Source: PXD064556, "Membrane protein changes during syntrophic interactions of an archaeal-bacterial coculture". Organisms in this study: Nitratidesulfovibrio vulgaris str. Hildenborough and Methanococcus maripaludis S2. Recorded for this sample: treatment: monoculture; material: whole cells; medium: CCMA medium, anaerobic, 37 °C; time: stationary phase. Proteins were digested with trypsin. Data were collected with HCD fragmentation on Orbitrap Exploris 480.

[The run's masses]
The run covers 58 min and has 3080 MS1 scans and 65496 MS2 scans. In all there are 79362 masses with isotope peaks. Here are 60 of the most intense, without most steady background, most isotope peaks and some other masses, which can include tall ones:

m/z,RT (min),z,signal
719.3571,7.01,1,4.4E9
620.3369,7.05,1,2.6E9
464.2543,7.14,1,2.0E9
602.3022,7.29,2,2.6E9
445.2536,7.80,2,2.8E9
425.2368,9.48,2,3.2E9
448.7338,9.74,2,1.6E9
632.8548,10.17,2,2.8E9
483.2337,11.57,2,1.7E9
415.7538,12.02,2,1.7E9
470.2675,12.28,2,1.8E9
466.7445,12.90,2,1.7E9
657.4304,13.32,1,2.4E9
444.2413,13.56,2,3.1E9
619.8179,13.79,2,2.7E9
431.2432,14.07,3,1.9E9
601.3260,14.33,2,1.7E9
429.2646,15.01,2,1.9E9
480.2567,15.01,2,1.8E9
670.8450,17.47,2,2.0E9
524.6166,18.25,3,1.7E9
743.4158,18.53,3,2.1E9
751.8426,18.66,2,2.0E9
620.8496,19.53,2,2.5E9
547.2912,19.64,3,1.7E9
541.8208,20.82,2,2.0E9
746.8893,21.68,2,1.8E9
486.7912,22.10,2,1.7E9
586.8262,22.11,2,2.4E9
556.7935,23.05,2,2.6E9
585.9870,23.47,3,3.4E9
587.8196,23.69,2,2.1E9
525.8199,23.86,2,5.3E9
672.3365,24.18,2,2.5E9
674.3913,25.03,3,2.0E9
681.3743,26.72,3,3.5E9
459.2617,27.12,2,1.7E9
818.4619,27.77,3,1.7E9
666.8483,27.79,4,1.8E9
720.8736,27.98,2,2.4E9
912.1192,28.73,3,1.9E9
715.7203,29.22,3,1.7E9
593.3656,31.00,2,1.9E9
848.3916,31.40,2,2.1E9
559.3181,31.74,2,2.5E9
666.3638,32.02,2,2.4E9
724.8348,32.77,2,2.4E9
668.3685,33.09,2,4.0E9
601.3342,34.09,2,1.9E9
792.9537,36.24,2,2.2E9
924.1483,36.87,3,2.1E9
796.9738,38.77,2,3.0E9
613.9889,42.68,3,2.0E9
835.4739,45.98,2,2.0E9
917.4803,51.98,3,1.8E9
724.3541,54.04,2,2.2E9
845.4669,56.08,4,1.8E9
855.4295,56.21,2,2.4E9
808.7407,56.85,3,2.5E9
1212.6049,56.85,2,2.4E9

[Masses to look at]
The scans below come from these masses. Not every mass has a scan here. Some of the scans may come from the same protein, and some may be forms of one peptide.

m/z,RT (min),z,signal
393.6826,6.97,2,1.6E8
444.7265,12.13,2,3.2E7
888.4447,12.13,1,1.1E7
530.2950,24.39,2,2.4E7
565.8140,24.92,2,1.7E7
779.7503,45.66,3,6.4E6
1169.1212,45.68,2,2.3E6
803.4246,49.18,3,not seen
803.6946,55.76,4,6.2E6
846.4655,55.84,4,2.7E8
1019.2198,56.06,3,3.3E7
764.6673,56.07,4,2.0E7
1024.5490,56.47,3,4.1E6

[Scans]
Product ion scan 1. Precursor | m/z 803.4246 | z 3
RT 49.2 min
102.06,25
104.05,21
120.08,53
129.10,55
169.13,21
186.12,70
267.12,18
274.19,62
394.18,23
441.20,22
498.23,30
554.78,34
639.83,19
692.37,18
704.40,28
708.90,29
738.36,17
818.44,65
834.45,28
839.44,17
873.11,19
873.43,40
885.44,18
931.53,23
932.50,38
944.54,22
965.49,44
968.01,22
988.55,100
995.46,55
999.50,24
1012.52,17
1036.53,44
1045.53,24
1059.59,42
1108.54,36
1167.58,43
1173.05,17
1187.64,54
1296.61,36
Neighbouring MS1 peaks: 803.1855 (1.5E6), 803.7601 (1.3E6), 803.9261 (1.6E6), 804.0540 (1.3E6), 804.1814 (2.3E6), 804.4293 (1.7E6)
Peaks accounted for:
m/z 704.40: y6
m/z 818.44: y7 +N
m/z 931.53: y8 +I
m/z 988.55: y9 +G
m/z 1059.59: y10 +A
m/z 1187.64: y12 +GA
m/z 738.36: b6
m/z 995.46: b8 +QE
m/z 498.23: b8 2+
m/z 1108.54: b9 +L
m/z 554.78: b9 2+
m/z 639.83: b11 2+ +LG
m/z 102.06: E immonium
Peptide candidates:
#1 AWTHEIQELLGAAGINSIESLR: 90%

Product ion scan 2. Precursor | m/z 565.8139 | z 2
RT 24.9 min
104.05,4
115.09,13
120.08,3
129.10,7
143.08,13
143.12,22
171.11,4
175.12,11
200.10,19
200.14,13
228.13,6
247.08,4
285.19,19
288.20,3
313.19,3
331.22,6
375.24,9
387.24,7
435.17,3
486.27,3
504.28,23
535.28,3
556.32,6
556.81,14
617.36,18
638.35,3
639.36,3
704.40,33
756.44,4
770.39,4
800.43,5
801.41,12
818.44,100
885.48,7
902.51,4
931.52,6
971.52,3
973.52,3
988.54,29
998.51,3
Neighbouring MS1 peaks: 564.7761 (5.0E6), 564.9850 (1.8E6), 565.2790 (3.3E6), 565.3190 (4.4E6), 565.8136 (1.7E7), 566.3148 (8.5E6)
Relative to scan 1, the neutral mass is about 1277.64 Da lighter. Shared peaks include scan 1's y6, y7, y8 and y9.
Peaks accounted for:
m/z 175.12: y1 +R
m/z 288.20: y2 +L
m/z 375.24: y3 +S
m/z 504.28: y4 +E
m/z 617.36: y5 +I
m/z 704.40: y6 +S
m/z 818.44: y7 +N
m/z 931.52: y8 +I
m/z 988.54: y9 +G
m/z 143.08: b2 +AA
m/z 200.10: b3 +G
m/z 313.19: b4 +I
m/z 486.27: y4-H2O
m/z 800.43: y7-H2O
m/z 801.41: y7-NH3
m/z 971.52: y9-NH3
m/z 115.09: a2
m/z 285.19: a4
m/z 556.81: p-H2O 2+
m/z 143.12: int. GI-CO
m/z 171.11: int. GI
m/z 200.14: int. IN-CO
m/z 228.13: int. IN
Peptide candidates:
#1 AAGINSIESLR: 99%

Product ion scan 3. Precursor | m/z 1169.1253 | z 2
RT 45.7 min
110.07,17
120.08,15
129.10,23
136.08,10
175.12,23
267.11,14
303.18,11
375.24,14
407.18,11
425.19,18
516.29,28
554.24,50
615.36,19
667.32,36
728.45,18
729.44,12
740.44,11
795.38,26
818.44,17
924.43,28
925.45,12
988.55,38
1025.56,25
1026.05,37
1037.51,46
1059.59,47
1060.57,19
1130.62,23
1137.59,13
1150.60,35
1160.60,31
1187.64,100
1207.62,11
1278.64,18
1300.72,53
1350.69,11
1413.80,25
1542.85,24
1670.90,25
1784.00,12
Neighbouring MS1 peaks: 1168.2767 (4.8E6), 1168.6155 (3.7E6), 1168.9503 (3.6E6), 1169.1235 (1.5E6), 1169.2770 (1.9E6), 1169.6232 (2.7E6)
Relative to scan 1, the neutral mass is about 71.02 Da lighter. Shared peaks include that scan's y7, y9, y10 and y12. Shifted by that mass: scan 1's b8 to 924.43 (b7 here), b9 to 1037.51 (b8 here).
Peaks accounted for:
m/z 175.12: y1 +R
m/z 375.24: y3 +SL
m/z 818.44: y7
m/z 988.55: y9 +GI
m/z 1059.59: y10 +A
m/z 1130.62: y11 +A
m/z 1187.64: y12 +G
m/z 1300.72: y13 +L
m/z 1413.80: y14 +L
m/z 1542.85: y15 +E
m/z 1670.90: y16 +Q
m/z 1784.00: y17 +I
m/z 1025.56: y19 2+ +HE
m/z 425.19: b3 +WTH
m/z 554.24: b4 +E
m/z 667.32: b5 +I
m/z 795.38: b6 +Q
m/z 924.43: b7 +E
m/z 1037.51: b8 +L
m/z 1150.60: b9 +L
m/z 1207.62: b10 +G
m/z 1278.64: b11 +A
m/z 407.18: b3-H2O
m/z 1160.60: p-NH3 2+
m/z 267.11: int. HE
m/z 110.07: H immonium
Peptide candidates:
#1 WTHEIQELLGAAGINSIESLR: 99%

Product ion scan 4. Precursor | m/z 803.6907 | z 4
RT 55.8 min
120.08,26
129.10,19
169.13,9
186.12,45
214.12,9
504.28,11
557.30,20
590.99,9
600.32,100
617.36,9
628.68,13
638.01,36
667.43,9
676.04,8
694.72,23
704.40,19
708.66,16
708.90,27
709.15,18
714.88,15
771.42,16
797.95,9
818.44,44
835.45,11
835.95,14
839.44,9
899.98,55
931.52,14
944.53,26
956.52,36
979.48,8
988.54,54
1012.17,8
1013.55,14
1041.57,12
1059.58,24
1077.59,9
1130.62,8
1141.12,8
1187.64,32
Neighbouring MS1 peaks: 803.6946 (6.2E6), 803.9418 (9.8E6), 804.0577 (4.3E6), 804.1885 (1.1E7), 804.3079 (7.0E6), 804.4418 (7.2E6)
Relative to scan 1, the neutral mass is about 803.48 Da heavier. Shared peaks include that scan's y6, y7, y8, y9, y10 and y12. Shifted by that mass, divided by the ion's charge: that scan's b8 2+ to 899.98 (b15 2+ here), b9 2+ to 956.52 (b16 2+ here), b11 2+ to 1041.57 (b18 2+ here).
Peaks accounted for:
m/z 504.28: y4
m/z 617.36: y5 +I
m/z 704.40: y6 +S
m/z 818.44: y7 +N
m/z 931.52: y8 +I
m/z 988.54: y9 +G
m/z 1059.58: y10 +A
m/z 1130.62: y11 +A
m/z 1187.64: y12 +G
m/z 835.95: y16 2+
m/z 667.43: b6
m/z 714.88: b12 2+
m/z 771.42: b13 2+ +I
m/z 835.45: b14 2+ +Q
m/z 557.30: b14 3+
m/z 899.98: b15 2+ +E
m/z 600.32: b15 3+
m/z 956.52: b16 2+ +L
m/z 638.01: b16 3+
m/z 1041.57: b18 2+ +LG
m/z 694.72: b18 3+
m/z 1141.12: b21 2+ +AAG
m/z 120.08: b2-NH3 2+
Peptide candidates:
#1 RVANLIHAWTHEIQELLGAAGINSIESLR: 99%

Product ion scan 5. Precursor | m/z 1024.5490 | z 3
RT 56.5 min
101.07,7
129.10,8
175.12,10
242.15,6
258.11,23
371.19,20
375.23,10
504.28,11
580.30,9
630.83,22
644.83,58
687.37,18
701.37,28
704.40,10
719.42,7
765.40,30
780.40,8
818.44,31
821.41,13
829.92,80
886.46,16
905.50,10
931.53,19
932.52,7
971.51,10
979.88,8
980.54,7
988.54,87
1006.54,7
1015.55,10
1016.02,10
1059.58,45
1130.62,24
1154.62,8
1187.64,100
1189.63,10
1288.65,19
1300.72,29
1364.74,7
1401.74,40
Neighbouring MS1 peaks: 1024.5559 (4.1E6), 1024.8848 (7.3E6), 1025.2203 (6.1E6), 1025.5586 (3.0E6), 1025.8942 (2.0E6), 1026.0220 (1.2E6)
Against scan 4, the neutral mass is about 140.11 Da lighter. Recurring here: scan 4's y4, y6, y7, y8, y9, y10, y11 and y12. Shifted by that mass, divided by the ion's charge: that scan's b12 2+ to 644.83 (b11 2+ here), b13 2+ to 701.37 (b12 2+ here), b14 2+ to 765.40 (b13 2+ here), b15 2+ to 829.92 (b14 2+ here), b16 2+ to 886.46 (b15 2+ here).
Peaks accounted for:
m/z 175.12: y1 +R
m/z 375.23: y3 +SL
m/z 504.28: y4 +E
m/z 704.40: y6 +SI
m/z 818.44: y7 +N
m/z 931.53: y8 +I
m/z 988.54: y9 +G
m/z 1059.58: y10 +A
m/z 1130.62: y11 +A
m/z 1187.64: y12 +G
m/z 1300.72: y13 +L
m/z 719.42: b7
m/z 905.50: b8 +W
m/z 580.30: b10 2+ +TH[Oxidation]
m/z 1288.65: b11 +E
m/z 644.83: b11 2+
m/z 1401.74: b12 +I
m/z 701.37: b12 2+
m/z 765.40: b13 2+ +Q
m/z 829.92: b14 2+ +E
m/z 886.46: b15 2+ +L
m/z 971.51: b17 2+ +LG
m/z 687.37: y6-NH3
m/z 821.41: b14-NH3 2+
m/z 242.15: int. IQ
m/z 258.11: int. QE
m/z 371.19: int. EIQ
m/z 101.07: Q immonium
Peptide candidates:
#1 VANLIHAWTH[Oxidation]EIQELLGAAGINSIESLR: 70%

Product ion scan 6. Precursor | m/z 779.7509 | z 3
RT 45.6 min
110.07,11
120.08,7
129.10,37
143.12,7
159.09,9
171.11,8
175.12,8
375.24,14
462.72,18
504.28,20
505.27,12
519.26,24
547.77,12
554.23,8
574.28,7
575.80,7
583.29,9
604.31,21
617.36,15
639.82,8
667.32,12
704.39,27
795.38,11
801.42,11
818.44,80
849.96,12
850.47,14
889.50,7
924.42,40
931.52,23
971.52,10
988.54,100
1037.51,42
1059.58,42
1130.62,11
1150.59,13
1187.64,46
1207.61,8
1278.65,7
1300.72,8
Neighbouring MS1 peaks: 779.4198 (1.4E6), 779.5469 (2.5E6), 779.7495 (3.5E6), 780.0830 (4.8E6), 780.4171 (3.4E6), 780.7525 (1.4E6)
Same neutral mass as scan 3, at another charge and at about the same time. Recurring here: scan 3's y1, y3, y7, y9, y10, y11, y12 and y13.
Peaks accounted for:
m/z 175.12: y1 +R
m/z 375.24: y3 +SL
m/z 504.28: y4 +E
m/z 617.36: y5 +I
m/z 704.39: y6 +S
m/z 818.44: y7 +N
m/z 931.52: y8 +I
m/z 988.54: y9 +G
m/z 1059.58: y10 +A
m/z 1130.62: y11 +A
m/z 1187.64: y12 +G
m/z 1300.72: y13 +L
m/z 554.23: b4
m/z 667.32: b5 +I
m/z 795.38: b6 +Q
m/z 924.42: b7 +E
m/z 462.72: b7 2+
m/z 1037.51: b8 +L
m/z 519.26: b8 2+
m/z 1150.59: b9 +L
m/z 575.80: b9 2+
m/z 1207.61: b10 +G
m/z 604.31: b10 2+
m/z 1278.65: b11 +A
m/z 639.82: b11 2+
m/z 801.42: y7-NH3
m/z 971.52: y9-NH3
m/z 143.12: int. LG-CO
m/z 171.11: int. LG
m/z 110.07: H immonium
m/z 159.09: W immonium
Peptide candidates:
#1 WTHEIQELLGAAGINSIESLR: 99%

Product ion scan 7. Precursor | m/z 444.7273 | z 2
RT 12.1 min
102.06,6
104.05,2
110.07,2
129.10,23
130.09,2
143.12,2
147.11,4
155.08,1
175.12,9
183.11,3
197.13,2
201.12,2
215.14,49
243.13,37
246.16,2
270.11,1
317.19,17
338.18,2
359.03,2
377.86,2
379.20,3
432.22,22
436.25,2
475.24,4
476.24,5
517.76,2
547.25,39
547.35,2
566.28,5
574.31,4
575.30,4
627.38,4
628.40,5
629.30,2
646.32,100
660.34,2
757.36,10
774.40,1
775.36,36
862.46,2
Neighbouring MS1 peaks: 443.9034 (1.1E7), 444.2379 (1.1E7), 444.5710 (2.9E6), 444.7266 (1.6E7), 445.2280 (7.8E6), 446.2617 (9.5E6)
Peaks accounted for:
m/z 175.12: y1 +R
m/z 246.16: y2 +A
m/z 317.19: y3 +A
m/z 432.22: y4 +D
m/z 547.25: y5 +D
m/z 646.32: y6 +V
m/z 775.36: y7 +E
m/z 243.13: b2 +LE
m/z 757.36: y7-H2O
m/z 215.14: a2
m/z 102.06: E immonium
Peptide candidates:
#1 LEVDDAAR: 99%

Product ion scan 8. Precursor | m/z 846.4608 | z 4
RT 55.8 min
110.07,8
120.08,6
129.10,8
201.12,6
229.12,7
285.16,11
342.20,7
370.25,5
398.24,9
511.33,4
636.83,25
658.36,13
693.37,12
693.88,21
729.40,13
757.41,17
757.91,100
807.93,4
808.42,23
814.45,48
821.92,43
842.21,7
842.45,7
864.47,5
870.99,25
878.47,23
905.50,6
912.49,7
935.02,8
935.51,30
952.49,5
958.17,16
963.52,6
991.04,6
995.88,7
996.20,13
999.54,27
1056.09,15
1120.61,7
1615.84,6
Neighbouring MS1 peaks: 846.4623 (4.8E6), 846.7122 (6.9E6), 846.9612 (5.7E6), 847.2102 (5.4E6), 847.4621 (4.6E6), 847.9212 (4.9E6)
Peaks accounted for:
m/z 658.36: y12 2+
m/z 693.88: y13 2+ +A
m/z 729.40: y14 2+ +A
m/z 757.91: y15 2+ +G
m/z 814.45: y16 2+ +L
m/z 870.99: y17 2+ +L
m/z 935.51: y18 2+ +E
m/z 999.54: y19 2+ +Q
m/z 1056.09: y20 2+ +I
m/z 1120.61: y21 2+ +E
m/z 912.49: y25 3+
m/z 958.17: y26 3+ +H
m/z 285.16: b3 +VAN
m/z 398.24: b4 +L
m/z 511.33: b5 +I
m/z 905.50: b8 +HAW
m/z 636.83: b11 2+ +THE
m/z 693.37: b12 2+ +I
m/z 757.41: b13 2+ +Q
m/z 821.92: b14 2+ +E
m/z 878.47: b15 2+ +L
m/z 935.02: b16 2+ +L
m/z 963.52: b17 2+ +G
m/z 370.25: a4
m/z 842.21: p-NH3 4+
m/z 201.12: int. SI
m/z 110.07: H immonium
m/z 842.45: p-NH3 4+ 13C
Peptide candidates:
#1 VANLIHAWTHEIQELLGAAGINSIESLRGNR: 99%

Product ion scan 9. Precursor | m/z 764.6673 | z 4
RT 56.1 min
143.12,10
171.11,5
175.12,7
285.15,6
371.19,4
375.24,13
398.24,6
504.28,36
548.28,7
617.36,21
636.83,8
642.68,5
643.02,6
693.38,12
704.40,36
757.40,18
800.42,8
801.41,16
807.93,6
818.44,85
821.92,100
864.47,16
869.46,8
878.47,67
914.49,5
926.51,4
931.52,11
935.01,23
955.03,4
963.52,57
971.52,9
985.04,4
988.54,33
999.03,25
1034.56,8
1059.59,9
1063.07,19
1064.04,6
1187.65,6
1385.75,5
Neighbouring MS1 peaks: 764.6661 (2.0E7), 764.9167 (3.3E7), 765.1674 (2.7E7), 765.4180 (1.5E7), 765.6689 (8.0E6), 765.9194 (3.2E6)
Compared with scan 4, this peptide measures about 156.09 Da lighter. Shared peaks include that scan's y4, y5, y6, y7, y8, y9, y10 and y12. Shifted by that mass, divided by the ion's charge: scan 4's b12 2+ to 636.83 (b11 2+ here), b13 2+ to 693.38 (b12 2+ here), b14 2+ to 757.40 (b13 2+ here), b15 2+ to 821.92 (b14 2+ here), b15 3+ to 548.28 (b14 3+ here).
Peaks accounted for:
m/z 175.12: y1 +R
m/z 375.24: y3 +SL
m/z 504.28: y4 +E
m/z 617.36: y5 +I
m/z 704.40: y6 +S
m/z 818.44: y7 +N
m/z 931.52: y8 +I
m/z 988.54: y9 +G
m/z 1059.59: y10 +A
m/z 1187.65: y12 +GA
m/z 171.11: b2 +VA
m/z 285.15: b3 +N
m/z 398.24: b4 +L
m/z 636.83: b11 2+
m/z 1385.75: b12 +I
m/z 693.38: b12 2+
m/z 757.40: b13 2+ +Q
m/z 821.92: b14 2+ +E
m/z 548.28: b14 3+
m/z 878.47: b15 2+ +L
m/z 935.01: b16 2+ +L
m/z 963.52: b17 2+ +G
m/z 642.68: b17 3+
m/z 999.03: b18 2+ +A
m/z 1034.56: b19 2+ +A
m/z 1063.07: b20 2+ +G
m/z 800.42: y7-H2O
m/z 801.41: y7-NH3
m/z 914.49: y8-NH3
m/z 971.52: y9-NH3
m/z 869.46: b15-H2O 2+
m/z 143.12: a2
m/z 371.19: int. EIQ
m/z 643.02: b17 3+ 13C
Peptide candidates:
#1 VANLIHAWTHEIQELLGAAGINSIESLR: 99%

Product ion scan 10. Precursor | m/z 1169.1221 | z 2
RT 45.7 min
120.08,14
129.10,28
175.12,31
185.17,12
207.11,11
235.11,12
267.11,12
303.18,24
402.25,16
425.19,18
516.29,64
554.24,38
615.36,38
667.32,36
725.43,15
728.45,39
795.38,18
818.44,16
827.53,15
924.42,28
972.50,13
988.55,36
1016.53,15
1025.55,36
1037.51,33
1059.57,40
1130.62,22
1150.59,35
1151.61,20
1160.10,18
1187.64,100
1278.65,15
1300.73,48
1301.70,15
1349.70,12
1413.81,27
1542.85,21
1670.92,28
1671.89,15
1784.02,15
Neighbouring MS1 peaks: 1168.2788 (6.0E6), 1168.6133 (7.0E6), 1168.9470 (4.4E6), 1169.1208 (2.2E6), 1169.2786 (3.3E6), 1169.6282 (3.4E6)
Same neutral mass as scan 6, in a different charge state and at about the same time. The peaks in common include scan 6's b11, y1, y7, y9, y10, y11, y12 and y13.
Peaks accounted for:
m/z 175.12: y1 +R
m/z 818.44: y7
m/z 988.55: y9 +GI
m/z 1059.57: y10 +A
m/z 1130.62: y11 +A
m/z 1187.64: y12 +G
m/z 1300.73: y13 +L
m/z 1413.81: y14 +L
m/z 1542.85: y15 +E
m/z 1670.92: y16 +Q
m/z 1025.55: y19 2+ +HEI
m/z 425.19: b3 +WTH
m/z 554.24: b4 +E
m/z 667.32: b5 +I
m/z 795.38: b6 +Q
m/z 924.42: b7 +E
m/z 1037.51: b8 +L
m/z 1150.59: b9 +L
m/z 1278.65: b11 +GA
m/z 1349.70: b12 +A
m/z 1160.10: p-H2O 2+
m/z 267.11: int. HE
Peptide candidates:
#1 WTHEIQELLGAAGINSIESLR: 99%

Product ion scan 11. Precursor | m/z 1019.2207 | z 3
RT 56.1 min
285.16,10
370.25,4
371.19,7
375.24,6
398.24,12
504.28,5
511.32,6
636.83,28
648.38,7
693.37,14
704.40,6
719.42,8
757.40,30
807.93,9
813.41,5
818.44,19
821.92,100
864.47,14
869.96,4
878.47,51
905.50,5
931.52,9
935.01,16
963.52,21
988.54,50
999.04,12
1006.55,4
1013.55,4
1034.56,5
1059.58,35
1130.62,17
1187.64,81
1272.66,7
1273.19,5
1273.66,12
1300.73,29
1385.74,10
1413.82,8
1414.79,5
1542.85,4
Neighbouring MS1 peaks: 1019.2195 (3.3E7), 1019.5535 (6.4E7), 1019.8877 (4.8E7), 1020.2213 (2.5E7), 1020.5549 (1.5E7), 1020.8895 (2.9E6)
Same neutral mass as scan 9, in a different charge state and at about the same time. Recurring here: that scan's y3, y4, y6, y7, y8, y9, y10 and y12.
Peaks accounted for:
m/z 375.24: y3 +SLR
m/z 504.28: y4 +E
m/z 704.40: y6 +SI
m/z 818.44: y7 +N
m/z 931.52: y8 +I
m/z 988.54: y9 +G
m/z 1059.58: y10 +A
m/z 1130.62: y11 +A
m/z 1187.64: y12 +G
m/z 1300.73: y13 +L
m/z 1413.82: y14 +L
m/z 1542.85: y15 +E
m/z 285.16: b3 +VAN
m/z 398.24: b4 +L
m/z 511.32: b5 +I
m/z 648.38: b6 +H
m/z 719.42: b7 +A
m/z 905.50: b8 +W
m/z 1006.55: b9 +T
m/z 1272.66: b11 +HE
m/z 636.83: b11 2+
m/z 1385.74: b12 +I
m/z 693.37: b12 2+
m/z 757.40: b13 2+ +Q
m/z 821.92: b14 2+ +E
m/z 878.47: b15 2+ +L
m/z 935.01: b16 2+ +L
m/z 963.52: b17 2+ +G
m/z 999.04: b18 2+ +A
m/z 1034.56: b19 2+ +A
m/z 813.41: b14-NH3 2+
m/z 869.96: b15-NH3 2+
m/z 370.25: a4
m/z 1013.55: p-NH3 3+
m/z 371.19: int. EIQ
Peptide candidates:
#1 VANLIHAWTHEIQELLGAAGINSIESLR: 99%

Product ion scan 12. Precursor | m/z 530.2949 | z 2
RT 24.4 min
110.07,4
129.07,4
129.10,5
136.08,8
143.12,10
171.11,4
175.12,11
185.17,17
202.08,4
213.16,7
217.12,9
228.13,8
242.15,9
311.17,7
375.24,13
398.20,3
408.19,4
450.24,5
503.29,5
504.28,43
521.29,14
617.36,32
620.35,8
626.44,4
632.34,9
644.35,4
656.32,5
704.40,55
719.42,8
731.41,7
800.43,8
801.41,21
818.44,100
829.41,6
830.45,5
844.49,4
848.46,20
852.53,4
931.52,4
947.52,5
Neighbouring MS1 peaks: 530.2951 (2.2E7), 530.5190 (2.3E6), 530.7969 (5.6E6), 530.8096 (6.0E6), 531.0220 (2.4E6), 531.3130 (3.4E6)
Against scan 2, this peptide measures about 71.04 Da lighter. Recurring here: scan 2's y1, y3, y4, y5, y6, y7 and y8. Moved by the same mass: scan 2's b3 to 129.07 (b2 here), b4 to 242.15 (b3 here).
Peaks accounted for:
m/z 175.12: y1 +R
m/z 375.24: y3 +SL
m/z 504.28: y4 +E
m/z 617.36: y5 +I
m/z 704.40: y6 +S
m/z 818.44: y7 +N
m/z 931.52: y8 +I
m/z 129.07: b2 +AG
m/z 242.15: b3 +I
m/z 800.43: y7-H2O
m/z 801.41: y7-NH3
m/z 521.29: p-H2O 2+
m/z 143.12: int. GI-CO
m/z 171.11: int. GI
m/z 202.08: int. NS
m/z 228.13: int. IN
Peptide candidates:
#1 AGINSIESLR: 99%

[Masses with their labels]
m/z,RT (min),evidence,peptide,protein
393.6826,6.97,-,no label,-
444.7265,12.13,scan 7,LEVDDAAR,gltB
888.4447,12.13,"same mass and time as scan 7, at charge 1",LEVDDAAR,gltB
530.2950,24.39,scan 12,AGINSIESLR,gltB
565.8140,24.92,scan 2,AAGINSIESLR,gltB
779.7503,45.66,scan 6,WTHEIQELLGAAGINSIESLR,gltB
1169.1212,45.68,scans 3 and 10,WTHEIQELLGAAGINSIESLR,gltB
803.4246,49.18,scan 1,AWTHEIQELLGAAGINSIESLR,gltB
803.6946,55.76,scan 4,RVANLIHAWTHEIQELLGAAGINSIESLR,gltB
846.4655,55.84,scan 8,VANLIHAWTHEIQELLGAAGINSIESLRGNR,gltB
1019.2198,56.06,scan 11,VANLIHAWTHEIQELLGAAGINSIESLR,gltB
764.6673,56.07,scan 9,VANLIHAWTHEIQELLGAAGINSIESLR,gltB
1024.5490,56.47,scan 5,VANLIHAWTH[Oxidation]EIQELLGAAGINSIESLR (uncertain),"gltB, if the peptide is right"

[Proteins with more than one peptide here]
- Scans 1, 2, 3, 4, 6, 7, 8, 9, 10, 11 and 12: 8 peptides of Archaeal glutamate synthase [NADPH] (gltB, Q6M137). These scans cover residues 448-487 of its 510 residues. Scan 5 may belong here too.